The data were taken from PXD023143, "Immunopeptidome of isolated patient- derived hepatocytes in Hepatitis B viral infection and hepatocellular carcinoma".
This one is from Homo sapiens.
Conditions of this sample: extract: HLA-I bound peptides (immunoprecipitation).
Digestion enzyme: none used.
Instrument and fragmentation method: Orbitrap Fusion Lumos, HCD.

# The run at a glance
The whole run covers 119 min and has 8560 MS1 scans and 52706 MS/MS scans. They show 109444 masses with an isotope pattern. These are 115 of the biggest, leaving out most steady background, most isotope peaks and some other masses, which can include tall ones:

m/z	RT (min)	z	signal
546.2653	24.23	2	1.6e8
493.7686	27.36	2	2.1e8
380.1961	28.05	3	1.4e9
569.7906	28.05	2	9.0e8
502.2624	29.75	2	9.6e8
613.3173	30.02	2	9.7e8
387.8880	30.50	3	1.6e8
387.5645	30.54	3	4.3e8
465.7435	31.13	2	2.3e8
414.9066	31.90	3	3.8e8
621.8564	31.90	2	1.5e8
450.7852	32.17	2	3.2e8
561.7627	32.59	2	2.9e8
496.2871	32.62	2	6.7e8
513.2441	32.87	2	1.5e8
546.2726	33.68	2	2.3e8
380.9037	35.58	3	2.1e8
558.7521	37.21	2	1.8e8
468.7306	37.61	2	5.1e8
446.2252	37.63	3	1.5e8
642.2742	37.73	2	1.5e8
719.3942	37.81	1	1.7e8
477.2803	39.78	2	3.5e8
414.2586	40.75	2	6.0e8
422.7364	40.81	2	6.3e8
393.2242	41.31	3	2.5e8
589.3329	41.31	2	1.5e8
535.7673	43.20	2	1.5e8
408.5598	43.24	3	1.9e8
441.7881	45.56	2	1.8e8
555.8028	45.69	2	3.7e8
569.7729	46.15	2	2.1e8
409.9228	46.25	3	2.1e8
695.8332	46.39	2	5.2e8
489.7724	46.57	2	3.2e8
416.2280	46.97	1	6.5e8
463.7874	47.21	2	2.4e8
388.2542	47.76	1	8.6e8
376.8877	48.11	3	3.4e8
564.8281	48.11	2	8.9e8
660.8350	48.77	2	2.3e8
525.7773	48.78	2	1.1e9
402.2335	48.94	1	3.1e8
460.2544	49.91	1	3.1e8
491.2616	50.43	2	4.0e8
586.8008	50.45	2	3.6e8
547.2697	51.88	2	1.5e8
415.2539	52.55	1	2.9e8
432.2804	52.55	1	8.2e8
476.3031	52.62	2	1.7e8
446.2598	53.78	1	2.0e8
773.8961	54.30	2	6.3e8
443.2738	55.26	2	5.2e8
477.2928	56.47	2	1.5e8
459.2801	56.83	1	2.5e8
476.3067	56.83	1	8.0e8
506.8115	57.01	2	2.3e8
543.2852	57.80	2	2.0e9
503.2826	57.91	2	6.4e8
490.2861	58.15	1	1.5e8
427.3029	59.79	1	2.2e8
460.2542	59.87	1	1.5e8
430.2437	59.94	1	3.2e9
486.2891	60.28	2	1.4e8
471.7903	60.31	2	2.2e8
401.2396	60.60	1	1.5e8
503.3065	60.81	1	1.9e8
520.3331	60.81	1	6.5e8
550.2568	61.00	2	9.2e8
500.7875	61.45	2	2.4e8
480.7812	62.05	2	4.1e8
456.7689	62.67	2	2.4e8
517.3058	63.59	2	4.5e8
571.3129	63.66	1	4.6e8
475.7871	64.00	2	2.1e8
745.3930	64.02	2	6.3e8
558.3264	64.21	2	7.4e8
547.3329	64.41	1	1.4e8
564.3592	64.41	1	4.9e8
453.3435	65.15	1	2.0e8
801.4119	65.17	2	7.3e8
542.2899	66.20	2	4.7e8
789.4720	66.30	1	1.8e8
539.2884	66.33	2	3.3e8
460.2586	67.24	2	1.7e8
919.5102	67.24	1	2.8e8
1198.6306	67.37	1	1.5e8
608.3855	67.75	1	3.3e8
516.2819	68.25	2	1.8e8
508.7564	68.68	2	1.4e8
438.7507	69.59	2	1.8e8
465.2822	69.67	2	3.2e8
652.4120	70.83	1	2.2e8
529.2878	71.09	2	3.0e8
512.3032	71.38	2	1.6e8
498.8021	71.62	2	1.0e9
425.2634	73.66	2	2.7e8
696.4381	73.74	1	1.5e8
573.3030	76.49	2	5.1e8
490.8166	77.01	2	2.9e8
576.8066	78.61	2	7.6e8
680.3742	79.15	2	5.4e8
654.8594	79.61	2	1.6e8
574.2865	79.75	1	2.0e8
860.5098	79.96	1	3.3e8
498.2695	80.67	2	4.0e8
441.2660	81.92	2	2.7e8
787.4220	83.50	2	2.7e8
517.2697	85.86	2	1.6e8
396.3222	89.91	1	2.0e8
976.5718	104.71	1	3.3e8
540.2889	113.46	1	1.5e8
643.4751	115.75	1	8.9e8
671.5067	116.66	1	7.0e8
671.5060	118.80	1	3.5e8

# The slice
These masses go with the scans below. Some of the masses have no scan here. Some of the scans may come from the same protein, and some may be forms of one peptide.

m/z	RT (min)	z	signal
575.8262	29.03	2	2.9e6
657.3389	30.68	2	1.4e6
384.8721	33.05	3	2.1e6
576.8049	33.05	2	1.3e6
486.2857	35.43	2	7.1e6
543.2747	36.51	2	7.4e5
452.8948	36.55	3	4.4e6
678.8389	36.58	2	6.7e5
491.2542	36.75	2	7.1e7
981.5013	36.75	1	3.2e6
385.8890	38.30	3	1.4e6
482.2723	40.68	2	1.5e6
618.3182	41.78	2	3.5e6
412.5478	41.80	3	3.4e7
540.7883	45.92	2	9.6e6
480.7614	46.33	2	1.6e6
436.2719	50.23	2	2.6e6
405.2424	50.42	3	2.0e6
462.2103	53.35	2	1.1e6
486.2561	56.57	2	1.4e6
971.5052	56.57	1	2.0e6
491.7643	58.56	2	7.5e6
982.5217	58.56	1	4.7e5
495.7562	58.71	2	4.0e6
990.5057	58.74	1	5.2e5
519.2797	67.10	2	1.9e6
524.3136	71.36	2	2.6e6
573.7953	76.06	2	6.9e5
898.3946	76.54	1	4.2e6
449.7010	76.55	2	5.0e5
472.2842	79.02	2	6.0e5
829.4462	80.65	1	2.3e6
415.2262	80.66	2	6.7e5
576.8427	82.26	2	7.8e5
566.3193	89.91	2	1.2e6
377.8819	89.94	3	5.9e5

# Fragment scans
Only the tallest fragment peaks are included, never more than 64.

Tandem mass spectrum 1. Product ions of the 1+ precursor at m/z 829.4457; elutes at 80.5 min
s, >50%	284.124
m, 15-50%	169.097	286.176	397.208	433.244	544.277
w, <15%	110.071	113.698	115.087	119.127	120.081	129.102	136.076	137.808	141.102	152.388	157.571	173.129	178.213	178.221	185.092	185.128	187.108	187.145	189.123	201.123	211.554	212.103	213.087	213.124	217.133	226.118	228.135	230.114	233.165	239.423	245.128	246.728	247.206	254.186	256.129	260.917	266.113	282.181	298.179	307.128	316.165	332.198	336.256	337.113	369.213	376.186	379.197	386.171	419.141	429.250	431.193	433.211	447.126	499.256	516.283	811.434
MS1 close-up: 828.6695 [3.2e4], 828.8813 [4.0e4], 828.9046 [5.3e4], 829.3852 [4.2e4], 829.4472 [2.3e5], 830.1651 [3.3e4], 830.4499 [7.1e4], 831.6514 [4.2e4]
Candidate peptides: {"DPAIFPAV": "high, 90%"}
Ions assigned: 120.081: imm F; 141.102: PA-CO internal; 169.097: PA internal; 185.092: a2; 185.128: AI internal; 189.123: y2; 213.087: b2; 217.133: FP-CO internal; 245.128: FP internal; 256.129: a3; 282.181: PAI internal; 284.124: b3; 286.176: y3; 316.165: FPA internal; 332.198: AIF internal; 369.213: a4; 379.197: b4-H2O; 397.208: b4; 429.250: PAIF internal; 433.244: y4; 516.283: a5; 544.277: b5; 811.434: precursor-H2O

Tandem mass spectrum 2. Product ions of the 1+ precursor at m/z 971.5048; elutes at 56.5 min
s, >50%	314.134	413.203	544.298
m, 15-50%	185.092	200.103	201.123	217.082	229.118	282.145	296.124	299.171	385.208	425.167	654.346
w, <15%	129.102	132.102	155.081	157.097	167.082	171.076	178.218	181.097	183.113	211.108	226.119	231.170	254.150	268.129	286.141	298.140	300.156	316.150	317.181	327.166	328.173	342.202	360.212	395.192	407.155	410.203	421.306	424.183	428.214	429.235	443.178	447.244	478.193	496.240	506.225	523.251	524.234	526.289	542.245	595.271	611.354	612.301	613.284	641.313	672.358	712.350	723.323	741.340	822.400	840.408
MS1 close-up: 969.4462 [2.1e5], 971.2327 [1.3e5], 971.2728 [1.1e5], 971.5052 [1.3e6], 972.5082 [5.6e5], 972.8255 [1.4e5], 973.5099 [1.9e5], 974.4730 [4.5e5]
Candidate peptides: {"EVAQPSEVL": "very high, 99%"}
Ions assigned: 132.102: y1; 201.123: a2; 229.118: b2; 231.170: y2; 296.124: PSE-H2O internal; 298.140: SEV-H2O internal; 299.171: VAQ internal; 300.156: b3; 314.134: PSE internal; 316.150: SEV internal; 342.202: y3-H2O; 360.212: y3; 410.203: b4-H2O; 413.203: PSEV internal; 428.214: b4; 429.235: y4-H2O; 447.244: y4; 526.289: y5-H2O; 544.298: y5; 595.271: b6-NH3; 612.301: b6; 654.346: y6-H2O; 672.358: y6; 723.323: b7-H2O; 741.340: b7; 822.400: b8-H2O; 840.408: b8

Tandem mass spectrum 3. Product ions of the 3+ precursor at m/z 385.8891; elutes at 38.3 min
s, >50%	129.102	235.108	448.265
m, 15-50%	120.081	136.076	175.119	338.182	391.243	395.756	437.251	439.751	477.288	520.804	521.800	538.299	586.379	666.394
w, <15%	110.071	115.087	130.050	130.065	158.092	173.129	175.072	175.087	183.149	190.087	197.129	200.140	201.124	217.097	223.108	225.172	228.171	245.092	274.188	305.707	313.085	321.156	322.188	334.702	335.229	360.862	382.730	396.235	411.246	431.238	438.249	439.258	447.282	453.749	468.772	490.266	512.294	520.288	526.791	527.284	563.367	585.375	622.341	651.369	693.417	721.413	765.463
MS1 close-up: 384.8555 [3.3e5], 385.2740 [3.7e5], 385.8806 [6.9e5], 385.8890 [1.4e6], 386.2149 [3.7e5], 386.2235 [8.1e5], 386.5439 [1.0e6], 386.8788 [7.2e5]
Candidate peptides: {"DFKVKTVYR": "very high, 99%"}
Ions assigned: 120.081: imm F; 136.076: imm Y; 158.092: y1-NH3; 175.119: y1; 235.108: a2; 245.092: b2-H2O; 321.156: y2-NH3; 338.182: y2; 437.251: y3; 447.282: y7++; 490.266: b4; 520.288: y4-H2O; 538.299: y4; 666.394: y5; 765.463: y6

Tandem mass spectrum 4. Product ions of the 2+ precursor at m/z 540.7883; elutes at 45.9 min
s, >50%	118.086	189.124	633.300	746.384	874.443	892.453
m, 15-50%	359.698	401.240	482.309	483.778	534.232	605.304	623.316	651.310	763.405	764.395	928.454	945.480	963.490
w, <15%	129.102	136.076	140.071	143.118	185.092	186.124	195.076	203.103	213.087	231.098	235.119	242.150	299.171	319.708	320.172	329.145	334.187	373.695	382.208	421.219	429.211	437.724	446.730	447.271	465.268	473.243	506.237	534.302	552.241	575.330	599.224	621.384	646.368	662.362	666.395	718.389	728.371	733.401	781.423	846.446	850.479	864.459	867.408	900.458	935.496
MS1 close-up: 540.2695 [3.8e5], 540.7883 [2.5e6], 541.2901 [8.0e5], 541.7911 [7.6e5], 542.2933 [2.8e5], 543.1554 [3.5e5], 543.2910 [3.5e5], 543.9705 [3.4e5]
Candidate peptides: {"ETSPHVIQAV": "very high, 99%"}
Ions assigned: 118.086: y1; 185.092: SP internal; 189.124: y2; 203.103: a2; 213.087: b2-H2O; 231.098: b2; 235.119: PH internal; 242.150: IQ internal; 299.171: y3-H2O; 334.187: PHV internal; 373.695: b7-H2O++; 421.219: SPHV internal; 437.724: b8-H2O++; 446.730: b8++; 447.271: PHVI internal; 473.243: b9-H2O++; 534.232: b5-H2O; 552.241: b5; 575.330: PHVIQ internal; 623.316: a6; 633.300: b6-H2O; 646.368: PHVIQA internal; 651.310: b6; 666.395: y6; 746.384: b7-H2O; 764.395: b7; 850.479: y8; 864.459: a8; 874.443: b8-H2O; 892.453: b8; 935.496: a9; 945.480: b9-H2O; 963.490: b9

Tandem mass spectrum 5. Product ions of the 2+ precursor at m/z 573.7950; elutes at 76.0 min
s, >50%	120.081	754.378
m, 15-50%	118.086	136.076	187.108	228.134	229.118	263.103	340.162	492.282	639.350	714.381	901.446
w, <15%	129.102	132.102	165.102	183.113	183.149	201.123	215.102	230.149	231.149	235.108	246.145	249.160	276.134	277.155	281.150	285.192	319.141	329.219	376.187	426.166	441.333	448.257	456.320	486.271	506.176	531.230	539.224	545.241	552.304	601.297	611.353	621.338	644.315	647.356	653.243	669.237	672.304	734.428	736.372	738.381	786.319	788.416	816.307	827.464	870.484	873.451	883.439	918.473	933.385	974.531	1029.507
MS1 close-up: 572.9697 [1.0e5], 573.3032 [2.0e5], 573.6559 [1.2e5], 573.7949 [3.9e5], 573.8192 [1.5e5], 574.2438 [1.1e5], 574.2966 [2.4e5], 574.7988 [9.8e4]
Candidate peptides: {"KTVYFDFQV": "very high, 99%"}
Ions assigned: 118.086: y1; 120.081: imm F; 136.076: imm Y; 183.113: TV-H2O internal; 201.123: TV internal; 228.134: y2-H2O; 229.118: y2-NH3; 230.149: b2; 235.108: FD-CO internal; 246.145: y2; 263.103: FD internal; 276.134: FQ internal; 329.219: b3; 376.187: y3-NH3; 426.166: YFD internal; 492.282: b4; 611.353: a5; 621.338: b5-H2O; 639.350: b5; 736.372: b6-H2O; 754.378: b6; 873.451: a7; 883.439: b7-H2O; 901.446: b7; 1029.507: b8

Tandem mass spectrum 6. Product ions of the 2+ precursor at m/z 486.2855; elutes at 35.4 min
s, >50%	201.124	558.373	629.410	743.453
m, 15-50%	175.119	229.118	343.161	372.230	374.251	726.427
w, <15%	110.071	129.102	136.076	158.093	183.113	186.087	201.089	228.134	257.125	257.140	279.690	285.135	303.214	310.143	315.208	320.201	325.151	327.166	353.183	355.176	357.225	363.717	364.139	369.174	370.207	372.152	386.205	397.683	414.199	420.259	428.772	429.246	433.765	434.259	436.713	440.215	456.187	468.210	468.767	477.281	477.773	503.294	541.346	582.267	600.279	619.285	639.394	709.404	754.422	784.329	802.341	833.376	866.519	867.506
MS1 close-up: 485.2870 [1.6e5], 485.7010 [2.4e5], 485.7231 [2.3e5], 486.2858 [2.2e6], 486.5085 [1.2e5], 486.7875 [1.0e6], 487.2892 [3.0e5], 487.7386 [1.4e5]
Candidate peptides: {"DLNAAIAKR": "very high, 99%"}
Ions assigned: 158.093: y1-NH3; 175.119: y1; 186.087: NA internal; 201.124: a2; 228.134: LN internal; 229.118: b2; 257.125: NAA internal; 279.690: y5++; 303.214: y2; 315.208: y6++; 325.151: b3-H2O; 343.161: b3; 357.225: y3-NH3; 363.717: y7-NH3++; 370.207: LNAA internal; 372.230: y7++; 374.251: y3; 386.205: a4; 414.199: b4; 420.259: y8-NH3++; 428.772: y8++; 468.210: b5-NH3; 477.281: precursor-H2O++; 477.773: precursor-NH3++; 541.346: y5-NH3; 558.373: y5; 629.410: y6; 726.427: y7-NH3; 743.453: y7

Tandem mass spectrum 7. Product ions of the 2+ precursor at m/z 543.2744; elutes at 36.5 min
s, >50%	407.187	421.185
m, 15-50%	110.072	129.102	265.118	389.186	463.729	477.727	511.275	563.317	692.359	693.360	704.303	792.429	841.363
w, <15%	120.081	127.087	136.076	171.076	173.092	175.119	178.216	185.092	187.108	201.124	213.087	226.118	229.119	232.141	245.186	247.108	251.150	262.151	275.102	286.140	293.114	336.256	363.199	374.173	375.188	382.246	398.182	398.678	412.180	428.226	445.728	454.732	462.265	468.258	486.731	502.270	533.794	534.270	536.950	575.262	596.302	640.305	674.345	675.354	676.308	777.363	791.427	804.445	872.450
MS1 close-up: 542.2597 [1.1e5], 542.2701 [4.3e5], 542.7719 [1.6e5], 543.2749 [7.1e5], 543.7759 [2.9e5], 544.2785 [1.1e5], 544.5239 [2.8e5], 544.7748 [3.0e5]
Candidate peptides: {"RAAEM(ox)EHLL": "high, 90%"}
Ions assigned: 110.072: imm H; 245.186: y2; 382.246: y3; 412.180: b7-H2O++; 421.185: b7++; 428.226: b4; 477.727: b8++; 511.275: precursor-CH4SO++; 534.270: precursor-H2O++; 575.262: b5; 640.305: b6-CH4SO; 676.308: a6; 704.303: b6; 777.363: b7-CH4SO; 841.363: b7

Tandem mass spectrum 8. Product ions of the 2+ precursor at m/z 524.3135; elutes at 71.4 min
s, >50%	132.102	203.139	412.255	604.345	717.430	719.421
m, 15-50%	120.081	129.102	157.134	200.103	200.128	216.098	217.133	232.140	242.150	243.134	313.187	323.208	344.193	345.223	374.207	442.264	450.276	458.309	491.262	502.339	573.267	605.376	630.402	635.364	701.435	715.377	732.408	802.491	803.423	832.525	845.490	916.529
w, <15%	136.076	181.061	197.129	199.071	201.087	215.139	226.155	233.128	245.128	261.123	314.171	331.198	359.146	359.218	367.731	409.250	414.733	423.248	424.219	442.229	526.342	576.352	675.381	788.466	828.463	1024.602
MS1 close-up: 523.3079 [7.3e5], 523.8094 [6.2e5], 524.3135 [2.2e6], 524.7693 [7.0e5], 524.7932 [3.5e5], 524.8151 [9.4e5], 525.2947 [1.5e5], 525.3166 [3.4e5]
Candidate peptides: {"SQKFILQAI": "very high, 98%"}
Ions assigned: 120.081: imm F; 132.102: y1; 199.071: b2-NH3; 203.139: y2; 216.098: b2; 313.187: y3-H2O; 314.171: y3-NH3; 331.198: y3; 344.193: b3; 359.218: b6++; 414.733: b7-NH3++; 423.248: b7++; 491.262: b4; 502.339: KFIL internal; 576.352: a5; 604.345: b5; 717.430: b6; 828.463: b7-NH3; 832.525: y7; 845.490: b7; 916.529: b8

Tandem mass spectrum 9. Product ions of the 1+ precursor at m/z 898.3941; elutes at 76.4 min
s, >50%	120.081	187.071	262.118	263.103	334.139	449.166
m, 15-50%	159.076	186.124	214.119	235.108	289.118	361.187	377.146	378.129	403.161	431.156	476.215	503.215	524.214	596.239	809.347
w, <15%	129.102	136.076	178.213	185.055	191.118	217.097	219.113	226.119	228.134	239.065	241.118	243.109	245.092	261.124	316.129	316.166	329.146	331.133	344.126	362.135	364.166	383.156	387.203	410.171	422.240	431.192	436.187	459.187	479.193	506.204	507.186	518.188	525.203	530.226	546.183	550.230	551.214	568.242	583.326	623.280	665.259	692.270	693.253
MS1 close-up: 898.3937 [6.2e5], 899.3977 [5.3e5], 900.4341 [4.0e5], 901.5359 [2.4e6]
Candidate peptides: {"DAFDFNVA": "high, 90%"}
Ions assigned: 120.081: imm F; 159.076: a2; 187.071: b2; 334.139: b3; 361.187: FNV internal; 377.146: DFN internal; 410.171: FDF internal; 431.156: b4-H2O; 449.166: b4; 476.215: DFNV internal; 524.214: FDFN internal; 568.242: a5; 596.239: b5; 692.270: b6-H2O; 693.253: b6-NH3; 809.347: b7

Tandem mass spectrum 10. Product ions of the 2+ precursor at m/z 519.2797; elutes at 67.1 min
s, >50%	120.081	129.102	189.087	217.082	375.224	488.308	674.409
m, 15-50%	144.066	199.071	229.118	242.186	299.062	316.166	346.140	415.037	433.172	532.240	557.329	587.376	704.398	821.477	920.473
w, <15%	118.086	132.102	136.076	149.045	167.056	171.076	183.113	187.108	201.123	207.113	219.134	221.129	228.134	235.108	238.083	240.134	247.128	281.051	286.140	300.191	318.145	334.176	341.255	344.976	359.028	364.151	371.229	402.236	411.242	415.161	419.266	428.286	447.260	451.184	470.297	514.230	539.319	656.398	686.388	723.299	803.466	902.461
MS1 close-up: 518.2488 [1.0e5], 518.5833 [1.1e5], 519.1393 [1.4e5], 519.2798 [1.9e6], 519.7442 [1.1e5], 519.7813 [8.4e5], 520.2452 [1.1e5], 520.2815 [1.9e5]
Candidate peptides: {"DTFSVIKEV": "very high, 99%"}
Ions assigned: 118.086: y1; 120.081: imm F; 187.108: SV internal; 189.087: a2; 199.071: b2-H2O; 207.113: FS-CO internal; 217.082: b2; 229.118: y2-H2O; 235.108: FS internal; 242.186: IK internal; 247.128: y2; 300.191: SVI internal; 316.166: FSV-H2O internal; 334.176: FSV internal; 341.255: VIK internal; 346.140: b3-H2O; 364.151: b3; 371.229: IKE internal; 375.224: y3; 402.236: y7-H2O++; 411.242: y7++; 428.286: SVIK internal; 433.172: b4-H2O; 447.260: FSVI internal; 451.184: b4; 470.297: y4-H2O; 488.308: y4; 532.240: b5-H2O; 587.376: y5; 656.398: y6-H2O; 674.409: y6; 803.466: y7-H2O; 821.477: y7; 902.461: b8-H2O; 920.473: b8

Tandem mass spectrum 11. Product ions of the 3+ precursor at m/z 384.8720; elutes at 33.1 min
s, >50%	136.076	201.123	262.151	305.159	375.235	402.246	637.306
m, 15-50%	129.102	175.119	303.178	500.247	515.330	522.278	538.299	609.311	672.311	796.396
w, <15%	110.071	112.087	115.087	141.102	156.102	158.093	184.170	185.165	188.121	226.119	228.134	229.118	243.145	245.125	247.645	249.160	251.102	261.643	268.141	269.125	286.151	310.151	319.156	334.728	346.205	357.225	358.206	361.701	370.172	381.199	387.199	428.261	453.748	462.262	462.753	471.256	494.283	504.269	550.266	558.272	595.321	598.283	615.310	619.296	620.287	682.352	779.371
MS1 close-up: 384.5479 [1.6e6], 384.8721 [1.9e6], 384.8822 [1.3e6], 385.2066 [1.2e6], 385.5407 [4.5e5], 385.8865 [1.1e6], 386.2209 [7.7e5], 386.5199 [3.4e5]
Candidate peptides: {"DIKNSGYISR": "very high, 99%"}
Ions assigned: 112.087: imm R-NH3; 136.076: imm Y; 158.093: y1-NH3; 175.119: y1; 188.121: y3++; 201.123: a2; 229.118: b2; 243.145: KN internal; 245.125: y2-NH3; 262.151: y2; 357.225: y3-H2O; 358.206: y3-NH3; 375.235: y3; 387.199: KNSG internal; 453.748: y8-H2O++; 462.753: y8++; 471.256: b4; 538.299: y4; 595.321: y5; 598.283: b6-NH3; 615.310: b6; 682.352: y6; 779.371: y7-NH3; 796.396: y7

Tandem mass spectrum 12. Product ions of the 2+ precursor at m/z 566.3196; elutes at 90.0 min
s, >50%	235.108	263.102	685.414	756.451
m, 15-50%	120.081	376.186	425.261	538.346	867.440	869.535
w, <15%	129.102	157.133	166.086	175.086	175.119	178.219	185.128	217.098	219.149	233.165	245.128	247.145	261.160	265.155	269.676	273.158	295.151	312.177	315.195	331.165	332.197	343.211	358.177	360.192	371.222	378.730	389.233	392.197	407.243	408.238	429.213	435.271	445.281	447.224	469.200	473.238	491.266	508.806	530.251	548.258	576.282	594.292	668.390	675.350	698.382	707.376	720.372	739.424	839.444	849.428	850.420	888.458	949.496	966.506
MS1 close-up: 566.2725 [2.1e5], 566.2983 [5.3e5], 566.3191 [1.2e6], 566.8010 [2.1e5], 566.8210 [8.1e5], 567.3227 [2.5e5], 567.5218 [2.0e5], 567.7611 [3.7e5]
Candidate peptides: {"DFLAFILHR": "very high, 99%"}
Ions assigned: 120.081: imm F; 157.133: LA-CO internal; 175.119: y1; 185.128: LA internal; 233.165: FL-CO internal; 235.108: a2; 261.160: FL internal; 263.102: b2; 269.676: y4++; 295.151: y2-NH3; 312.177: y2; 332.197: FLA internal; 343.211: y5++; 358.177: b3-H2O; 376.186: b3; 378.730: y6++; 408.238: y3-NH3; 425.261: y3; 429.213: b4-H2O; 435.271: y7++; 445.281: LAFI internal; 447.224: b4; 508.806: y8++; 538.346: y4; 576.282: b5-H2O; 594.292: b5; 668.390: y5-NH3; 685.414: y5; 707.376: b6; 739.424: y6-NH3; 756.451: y6; 869.535: y7

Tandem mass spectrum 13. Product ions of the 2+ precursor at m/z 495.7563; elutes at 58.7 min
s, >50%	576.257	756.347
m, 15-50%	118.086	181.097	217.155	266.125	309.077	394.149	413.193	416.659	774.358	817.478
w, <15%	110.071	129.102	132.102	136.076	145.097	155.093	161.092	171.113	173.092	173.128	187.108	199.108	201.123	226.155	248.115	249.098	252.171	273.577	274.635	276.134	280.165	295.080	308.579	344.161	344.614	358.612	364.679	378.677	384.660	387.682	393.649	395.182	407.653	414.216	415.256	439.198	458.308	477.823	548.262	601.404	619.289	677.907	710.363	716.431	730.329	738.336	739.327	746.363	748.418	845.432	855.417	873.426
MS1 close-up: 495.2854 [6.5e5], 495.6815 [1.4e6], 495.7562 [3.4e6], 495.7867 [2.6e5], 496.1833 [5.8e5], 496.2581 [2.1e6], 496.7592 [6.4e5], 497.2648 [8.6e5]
Candidate peptides: {"HQFYPTVV": "very high, 99%"}
Ions assigned: 110.071: imm H; 118.086: y1; 136.076: imm Y; 171.113: PT-CO internal; 173.128: TV-CO internal; 181.097: PT-H2O internal; 199.108: PT internal; 201.123: TV internal; 217.155: y2; 248.115: b2-H2O; 249.098: b2-NH3; 266.125: b2; 276.134: QF internal; 378.677: b6-H2O++; 387.682: b6++; 395.182: b3-H2O; 413.193: b3; 415.256: y4; 439.198: QFY internal; 548.262: a4; 576.257: b4; 746.363: a6; 756.347: b6-H2O; 774.358: b6; 845.432: a7; 855.417: b7-H2O; 873.426: b7

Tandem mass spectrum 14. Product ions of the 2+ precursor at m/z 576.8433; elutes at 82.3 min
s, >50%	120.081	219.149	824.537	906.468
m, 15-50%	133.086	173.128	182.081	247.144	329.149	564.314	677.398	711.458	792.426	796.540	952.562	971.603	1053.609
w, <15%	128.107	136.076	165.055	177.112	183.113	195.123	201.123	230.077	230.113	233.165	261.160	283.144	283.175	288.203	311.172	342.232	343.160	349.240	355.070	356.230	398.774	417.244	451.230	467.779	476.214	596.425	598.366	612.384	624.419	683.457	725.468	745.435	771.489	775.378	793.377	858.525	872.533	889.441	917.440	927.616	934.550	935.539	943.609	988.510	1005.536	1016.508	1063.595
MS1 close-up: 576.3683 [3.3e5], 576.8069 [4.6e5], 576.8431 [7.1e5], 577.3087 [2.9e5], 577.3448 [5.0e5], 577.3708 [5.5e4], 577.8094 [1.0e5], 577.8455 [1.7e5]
Candidate peptides: {"VTQLRLIFY": "very high, 99%"}
Ions assigned: 120.081: imm F; 136.076: imm Y; 173.128: a2; 182.081: y1; 183.113: b2-H2O; 201.123: b2; 230.113: TQ internal; 233.165: IF-CO internal; 261.160: IF internal; 311.172: b3-H2O; 329.149: y2; 356.230: b6++; 598.366: b5; 683.457: a6; 711.458: b6; 796.540: a7; 824.537: b7; 935.539: y7-NH3; 943.609: a8; 952.562: y7; 971.603: b8; 1053.609: y8
Probable second peptide in the scan: FVNDIFERI (2+), giving 247.144: b2; 288.203: y2; 417.244: y3; 476.214: b4; 564.314: y4; 677.398: y5; 792.426: y6; 906.468: y7; 1005.536: y8

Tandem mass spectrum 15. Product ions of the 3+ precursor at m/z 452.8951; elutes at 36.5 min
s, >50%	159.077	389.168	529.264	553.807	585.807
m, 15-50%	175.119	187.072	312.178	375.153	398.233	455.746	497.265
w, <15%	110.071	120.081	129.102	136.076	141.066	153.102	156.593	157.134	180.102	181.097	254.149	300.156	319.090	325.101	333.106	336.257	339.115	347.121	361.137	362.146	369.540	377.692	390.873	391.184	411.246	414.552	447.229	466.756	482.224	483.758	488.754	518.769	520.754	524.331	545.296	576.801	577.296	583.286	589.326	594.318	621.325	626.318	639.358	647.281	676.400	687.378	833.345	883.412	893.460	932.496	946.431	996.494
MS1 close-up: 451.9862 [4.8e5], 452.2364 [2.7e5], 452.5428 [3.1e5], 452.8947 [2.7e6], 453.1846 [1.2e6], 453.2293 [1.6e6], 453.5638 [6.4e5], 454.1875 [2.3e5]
Candidate peptides: {"DALM(ox)DRDLVHR": "very high, 99%"}
Ions assigned: 110.071: imm H; 156.593: y2++; 159.077: a2; 175.119: y1; 187.072: b2; 300.156: b3; 312.178: y2; 390.873: y9+++; 398.233: y6++; 411.246: y3; 414.552: y10+++; 447.229: y7-NH3++; 455.746: y7++; 497.265: y8-CH4SO++; 520.754: y8-NH3++; 524.331: y4; 529.264: y8++; 553.807: y9-CH4SO++; 576.801: y9-H2O++; 577.296: y9-NH3++; 585.807: y9++; 589.326: y10-CH4SO++; 621.325: y10++; 639.358: y5; 833.345: b7; 893.460: y7-NH3; 946.431: b8

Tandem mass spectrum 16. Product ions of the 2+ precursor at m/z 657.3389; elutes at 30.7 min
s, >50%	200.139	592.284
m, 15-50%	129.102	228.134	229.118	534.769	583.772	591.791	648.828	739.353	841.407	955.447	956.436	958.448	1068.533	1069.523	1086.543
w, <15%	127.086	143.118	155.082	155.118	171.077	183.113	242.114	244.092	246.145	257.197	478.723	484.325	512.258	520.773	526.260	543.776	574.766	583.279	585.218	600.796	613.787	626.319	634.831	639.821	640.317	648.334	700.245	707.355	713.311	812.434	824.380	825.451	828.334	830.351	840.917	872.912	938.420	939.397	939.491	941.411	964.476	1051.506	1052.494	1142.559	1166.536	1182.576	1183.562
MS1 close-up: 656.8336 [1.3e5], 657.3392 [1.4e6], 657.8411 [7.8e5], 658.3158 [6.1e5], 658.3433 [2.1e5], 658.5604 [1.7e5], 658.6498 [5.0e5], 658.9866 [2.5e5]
Candidate peptides: {"NIKKPEDNENL": "very high, 99%"}
Ions assigned: 200.139: a2; 228.134: b2; 229.118: y2-NH3; 244.092: NE internal; 246.145: y2; 257.197: KK internal; 484.325: b4; 526.260: b9-NH3++; 534.769: b9++; 543.776: y9++; 583.279: b10-NH3++; 585.218: PEDNE internal; 591.791: b10++; 648.334: precursor-H2O++; 648.828: precursor-NH3++; 825.451: b7; 830.351: y7; 939.491: b8; 958.448: y8; 1051.506: b9-NH3; 1068.533: b9; 1069.523: y9-NH3; 1086.543: y9; 1182.576: b10

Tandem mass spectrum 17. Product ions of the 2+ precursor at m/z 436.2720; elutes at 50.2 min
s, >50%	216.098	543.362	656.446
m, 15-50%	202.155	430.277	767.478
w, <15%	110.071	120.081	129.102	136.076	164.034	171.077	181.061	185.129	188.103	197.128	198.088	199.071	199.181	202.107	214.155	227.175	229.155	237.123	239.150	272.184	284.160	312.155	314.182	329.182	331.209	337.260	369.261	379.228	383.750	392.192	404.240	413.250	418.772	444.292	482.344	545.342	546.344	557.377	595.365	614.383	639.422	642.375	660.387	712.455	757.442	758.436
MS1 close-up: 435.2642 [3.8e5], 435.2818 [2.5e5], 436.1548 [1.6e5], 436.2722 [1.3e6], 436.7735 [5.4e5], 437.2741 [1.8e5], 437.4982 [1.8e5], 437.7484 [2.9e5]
Candidate peptides: {"SQLIVRGV": "very high, 98%"}
Ions assigned: 188.103: a2; 198.088: b2-H2O; 199.071: b2-NH3; 199.181: LI-CO internal; 216.098: b2; 227.175: LI internal; 272.184: y5++; 312.155: b3-NH3; 314.182: y3-NH3; 329.182: b3; 331.209: y3; 369.261: IVR internal; 413.250: y4-NH3; 430.277: y4; 482.344: LIVR internal; 543.362: y5; 639.422: y6-NH3; 656.446: y6; 767.478: y7-NH3

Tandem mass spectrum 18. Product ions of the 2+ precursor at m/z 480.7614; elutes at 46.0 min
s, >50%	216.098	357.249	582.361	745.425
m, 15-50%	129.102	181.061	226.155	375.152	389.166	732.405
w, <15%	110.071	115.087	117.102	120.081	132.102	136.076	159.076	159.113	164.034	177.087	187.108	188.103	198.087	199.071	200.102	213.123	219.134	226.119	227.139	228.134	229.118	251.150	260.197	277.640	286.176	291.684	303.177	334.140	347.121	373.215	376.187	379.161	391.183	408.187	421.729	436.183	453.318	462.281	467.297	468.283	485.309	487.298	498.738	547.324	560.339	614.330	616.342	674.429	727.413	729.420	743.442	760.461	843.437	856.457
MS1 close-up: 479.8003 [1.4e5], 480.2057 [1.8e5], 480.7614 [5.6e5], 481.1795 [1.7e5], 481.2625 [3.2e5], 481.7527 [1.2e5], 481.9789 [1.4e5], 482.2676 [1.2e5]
Candidate peptides: {"SQYPQPKL": "very high, 99%"}
Ions assigned: 132.102: y1; 136.076: imm Y; 188.103: a2; 198.087: b2-H2O; 199.071: b2-NH3; 216.098: b2; 226.119: PQ internal; 226.155: PK internal; 260.197: y2; 291.684: y5++; 357.249: y3; 373.215: y6++; 379.161: b3; 467.297: y4-H2O; 468.283: y4-NH3; 485.309: y4; 582.361: y5; 745.425: y6; 856.457: y7-NH3

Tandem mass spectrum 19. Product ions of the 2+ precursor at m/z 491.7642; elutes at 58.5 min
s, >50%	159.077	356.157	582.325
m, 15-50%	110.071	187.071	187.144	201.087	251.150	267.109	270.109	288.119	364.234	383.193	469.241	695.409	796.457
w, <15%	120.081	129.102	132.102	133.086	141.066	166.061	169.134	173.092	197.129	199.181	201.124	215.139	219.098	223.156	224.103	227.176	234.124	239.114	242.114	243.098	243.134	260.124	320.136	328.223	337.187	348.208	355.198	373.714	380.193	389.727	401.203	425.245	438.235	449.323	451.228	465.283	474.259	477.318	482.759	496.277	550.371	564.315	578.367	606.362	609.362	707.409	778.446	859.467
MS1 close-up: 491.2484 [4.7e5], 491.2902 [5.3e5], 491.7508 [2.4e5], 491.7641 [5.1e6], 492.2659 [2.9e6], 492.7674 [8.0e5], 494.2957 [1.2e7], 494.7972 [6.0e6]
Candidate peptides: {"DATLLIHEA": "very high, 98%"}
Ions assigned: 110.071: imm H; 159.077: a2; 173.092: AT internal; 187.071: b2; 187.144: TL-CO internal; 197.129: TL-H2O internal; 199.181: LL-CO internal; 201.087: y2-H2O; 215.139: TL internal; 219.098: y2; 223.156: IH-CO internal; 227.176: LL internal; 239.114: HE-CO internal; 251.150: IH internal; 260.124: a3; 267.109: HE internal; 270.109: b3-H2O; 288.119: b3; 328.223: TLL internal; 348.208: y6++; 356.157: y3; 364.234: LIH internal; 373.714: b7-H2O++; 380.193: IHE internal; 383.193: b4-H2O; 389.727: y7-H2O++; 401.203: b4; 425.245: y8-H2O++; 438.235: b8-H2O++; 451.228: y4-H2O; 469.241: y4; 477.318: LLIH internal; 482.759: precursor-H2O++; 496.277: b5-H2O; 564.315: y5-H2O; 582.325: y5; 609.362: b6-H2O; 695.409: y6; 778.446: y7-H2O; 796.457: y7

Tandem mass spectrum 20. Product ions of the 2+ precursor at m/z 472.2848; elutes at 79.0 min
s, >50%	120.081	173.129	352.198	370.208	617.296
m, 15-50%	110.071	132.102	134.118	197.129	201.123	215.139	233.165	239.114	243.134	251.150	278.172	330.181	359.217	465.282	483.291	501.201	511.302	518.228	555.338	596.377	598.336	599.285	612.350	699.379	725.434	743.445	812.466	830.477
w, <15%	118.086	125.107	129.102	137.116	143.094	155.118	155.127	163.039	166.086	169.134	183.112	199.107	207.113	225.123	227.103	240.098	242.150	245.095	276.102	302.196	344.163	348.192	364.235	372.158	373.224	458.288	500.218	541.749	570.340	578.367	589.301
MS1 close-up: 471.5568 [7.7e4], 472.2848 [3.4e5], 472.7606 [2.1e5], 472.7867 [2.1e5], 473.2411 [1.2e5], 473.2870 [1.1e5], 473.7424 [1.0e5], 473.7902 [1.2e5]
Candidate peptides: {"LSFILHTI": "very high, 99%"}
Ions assigned: 110.071: imm H; 120.081: imm F; 132.102: y1; 173.129: a2; 183.112: b2-H2O; 201.123: b2; 215.139: y2-H2O; 239.114: HT internal; 242.150: y4++; 251.150: LH internal; 330.181: b3-H2O; 348.192: b3; 352.198: y3-H2O; 364.235: ILH internal; 370.208: y3; 465.282: y4-H2O; 483.291: y4; 511.302: FILH internal; 578.367: y5-H2O; 596.377: y5; 725.434: y6-H2O; 743.445: y6; 812.466: b7; 830.477: y7

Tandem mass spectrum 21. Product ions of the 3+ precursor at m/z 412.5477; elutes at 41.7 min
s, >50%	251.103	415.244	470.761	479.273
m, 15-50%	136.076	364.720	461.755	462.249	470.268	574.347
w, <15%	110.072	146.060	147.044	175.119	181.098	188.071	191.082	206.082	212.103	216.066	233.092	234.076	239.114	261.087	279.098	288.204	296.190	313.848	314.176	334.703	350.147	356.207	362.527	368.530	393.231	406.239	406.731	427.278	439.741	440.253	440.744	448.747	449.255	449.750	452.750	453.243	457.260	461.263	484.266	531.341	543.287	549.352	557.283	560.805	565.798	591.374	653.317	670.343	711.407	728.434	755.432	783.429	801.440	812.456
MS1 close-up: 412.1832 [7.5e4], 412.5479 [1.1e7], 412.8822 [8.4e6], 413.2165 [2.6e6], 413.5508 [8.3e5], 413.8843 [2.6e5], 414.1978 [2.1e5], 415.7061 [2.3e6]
Candidate peptides: {"DYQTHFRLR": "very high, 99%"}
Ions assigned: 110.072: imm H; 136.076: imm Y; 175.119: y1; 239.114: TH internal; 251.103: a2; 261.087: b2-H2O; 279.098: b2; 288.204: y2; 296.190: y4++; 356.207: y5-NH3++; 364.720: y5++; 406.239: y6-H2O++; 406.731: y6-NH3++; 415.244: y6++; 427.278: y3-NH3; 470.268: y7-H2O++; 470.761: y7-NH3++; 479.273: y7++; 560.805: y8++; 574.347: y4-NH3; 591.374: y4; 711.407: y5-NH3; 728.434: y5; 812.456: y6-NH3

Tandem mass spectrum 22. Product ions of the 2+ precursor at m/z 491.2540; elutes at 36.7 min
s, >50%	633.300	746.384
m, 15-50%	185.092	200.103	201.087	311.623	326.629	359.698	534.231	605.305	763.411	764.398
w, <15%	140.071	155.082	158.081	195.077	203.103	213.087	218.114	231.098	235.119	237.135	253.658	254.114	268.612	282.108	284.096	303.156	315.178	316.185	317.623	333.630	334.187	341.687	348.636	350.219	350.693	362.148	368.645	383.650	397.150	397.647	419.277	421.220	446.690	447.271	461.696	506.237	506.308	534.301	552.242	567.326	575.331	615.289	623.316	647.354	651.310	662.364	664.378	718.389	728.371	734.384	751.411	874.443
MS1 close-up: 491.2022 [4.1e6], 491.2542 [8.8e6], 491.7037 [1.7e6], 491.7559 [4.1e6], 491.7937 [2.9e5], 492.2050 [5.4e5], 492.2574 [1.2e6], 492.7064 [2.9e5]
Relative to scan 4, the neutral mass is about 99.07 Da lighter. The peaks in common include scan 4's b2, b5, b6 and b7. Shifted by that mass: that scan's y6 to 567.326 (y5 here), y8 to 751.411 (y7 here).
Candidate peptides: {"ETSPHVIQA": "very high, 99%"}
Ions assigned: 185.092: SP internal; 200.103: y2-H2O; 201.087: y2-NH3; 203.103: a2; 213.087: b2-H2O; 218.114: y2; 231.098: b2; 235.119: PH internal; 237.135: HV internal; 334.187: PHV internal; 350.219: HVI internal; 421.220: SPHV internal; 447.271: PHVI internal; 534.231: b5-H2O; 552.242: b5; 567.326: y5; 575.331: PHVIQ internal; 623.316: a6; 633.300: b6-H2O; 647.354: y6-NH3; 651.310: b6; 664.378: y6; 734.384: y7-NH3; 746.384: b7-H2O; 751.411: y7; 764.398: b7; 874.443: b8-H2O

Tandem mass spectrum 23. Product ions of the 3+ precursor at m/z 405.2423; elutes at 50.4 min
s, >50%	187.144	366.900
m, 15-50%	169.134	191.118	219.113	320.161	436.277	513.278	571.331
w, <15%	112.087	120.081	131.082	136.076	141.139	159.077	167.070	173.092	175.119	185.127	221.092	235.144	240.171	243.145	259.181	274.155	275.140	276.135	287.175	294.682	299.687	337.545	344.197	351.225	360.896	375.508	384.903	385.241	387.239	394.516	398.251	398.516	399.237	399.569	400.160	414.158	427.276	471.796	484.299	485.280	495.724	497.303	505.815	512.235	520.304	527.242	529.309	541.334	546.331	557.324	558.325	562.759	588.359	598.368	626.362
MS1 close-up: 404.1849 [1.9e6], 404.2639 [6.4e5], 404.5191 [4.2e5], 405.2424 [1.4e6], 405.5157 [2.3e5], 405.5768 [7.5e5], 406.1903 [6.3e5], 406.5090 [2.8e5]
Candidate peptides: {"DARGLLSGLRR": "high, 90%"}
Ions assigned: 112.087: imm R-NH3; 159.077: a2; 175.119: y1; 294.682: y5++; 351.225: y6++; 366.900: y10+++; 398.251: ARGL internal; 399.237: precursor-H2O+++; 399.569: precursor-NH3+++; 427.276: y3-NH3; 436.277: y8++; 484.299: y4-NH3; 485.280: a5; 505.815: y9-NH3++; 513.278: b5; 520.304: b10++; 541.334: y10-NH3++; 571.331: y5-NH3; 588.359: y5; 598.368: a6; 626.362: b6

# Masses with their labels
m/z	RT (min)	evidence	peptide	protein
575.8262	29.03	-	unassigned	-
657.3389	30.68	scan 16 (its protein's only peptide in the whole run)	NIKKPEDNENL	ARID4B (rests on one peptide)
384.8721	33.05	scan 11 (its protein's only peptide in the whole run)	DIKNSGYISR	EIF2AK3 (rests on one peptide)
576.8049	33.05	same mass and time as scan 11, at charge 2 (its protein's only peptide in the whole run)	DIKNSGYISR	EIF2AK3 (rests on one peptide)
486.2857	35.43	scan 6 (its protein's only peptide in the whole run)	DLNAAIAKR	CMTR2 (rests on one peptide)
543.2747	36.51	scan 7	RAAEM(ox)EHLL	SYVN1
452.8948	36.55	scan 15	DALM(ox)DRDLVHR	SF3B1
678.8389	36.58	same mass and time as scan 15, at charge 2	DALM(ox)DRDLVHR	SF3B1
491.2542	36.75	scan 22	ETSPHVIQA	SF3B1
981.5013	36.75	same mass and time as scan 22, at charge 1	ETSPHVIQA	SF3B1
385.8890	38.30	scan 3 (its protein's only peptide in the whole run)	DFKVKTVYR	RAB3B (or a close relative) (rests on one peptide)
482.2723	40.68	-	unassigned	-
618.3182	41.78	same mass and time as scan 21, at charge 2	DYQTHFRLR	TMED7
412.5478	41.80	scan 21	DYQTHFRLR	TMED7
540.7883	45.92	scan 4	ETSPHVIQAV	SF3B1
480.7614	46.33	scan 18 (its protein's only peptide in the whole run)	SQYPQPKL	GBGT1 (rests on one peptide)
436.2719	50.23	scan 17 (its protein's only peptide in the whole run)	SQLIVRGV	ALG12 (rests on one peptide)
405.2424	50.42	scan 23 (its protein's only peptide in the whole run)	DARGLLSGLRR	GRAMD1A (rests on one peptide)
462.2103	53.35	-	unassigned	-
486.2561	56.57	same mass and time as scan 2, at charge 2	EVAQPSEVL	ELF1
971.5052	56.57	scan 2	EVAQPSEVL	ELF1
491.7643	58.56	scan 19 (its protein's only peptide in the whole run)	DATLLIHEA	ELAC2 (rests on one peptide)
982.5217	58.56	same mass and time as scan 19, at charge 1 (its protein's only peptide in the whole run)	DATLLIHEA	ELAC2 (rests on one peptide)
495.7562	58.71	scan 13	HQFYPTVV	SYVN1
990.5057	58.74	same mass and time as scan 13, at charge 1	HQFYPTVV	SYVN1
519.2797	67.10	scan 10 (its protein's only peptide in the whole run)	DTFSVIKEV	VWA5A (rests on one peptide)
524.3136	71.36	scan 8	SQKFILQAI	ELF1
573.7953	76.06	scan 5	KTVYFDFQV	TMED7 (or a close relative)
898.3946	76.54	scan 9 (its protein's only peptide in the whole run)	DAFDFNVA	NECAP2 (rests on one peptide)
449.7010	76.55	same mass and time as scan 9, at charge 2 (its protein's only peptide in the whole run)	DAFDFNVA	NECAP2 (rests on one peptide)
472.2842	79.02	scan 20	LSFILHTI	SLC43A2
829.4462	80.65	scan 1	DPAIFPAV	ELF1
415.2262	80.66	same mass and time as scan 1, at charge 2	DPAIFPAV	ELF1
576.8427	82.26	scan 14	VTQLRLIFY	SLC43A2
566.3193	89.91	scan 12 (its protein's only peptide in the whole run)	DFLAFILHR	CCND3 (rests on one peptide)
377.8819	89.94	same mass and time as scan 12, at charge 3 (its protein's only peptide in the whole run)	DFLAFILHR	CCND3 (rests on one peptide)

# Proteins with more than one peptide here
- Scans 1, 2 and 8: 3 peptides of ETS-related transcription factor Elf-1 (ELF1, P32519). These scans cover residues 27-34, 360-368 and 463-471 of its 619 residues.
- Scans 4, 15 and 22: 3 peptides of Splicing factor 3B subunit 1 (SF3B1, O75533). These scans cover residues 1175-1185 and 1221-1230 of its 1304 residues.
- Scans 5 and 21: 2 peptides of Transmembrane emp24 domain-containing protein 7 (TMED7, Q9Y3B3). These scans cover residues 120-128 and 163-171 of its 224 residues. 1 of the peptides could also come from a close relative.
- Scans 7 and 13: 2 peptides of E3 ubiquitin-protein ligase synoviolin (SYVN1, Q86TM6). These scans cover residues 27-34 and 70-78 of its 617 residues.
- Scans 14 and 20: 2 peptides of Large neutral amino acids transporter small subunit 4 (SLC43A2, Q8N370). These scans cover residues 333-341 and 452-459 of its 569 residues.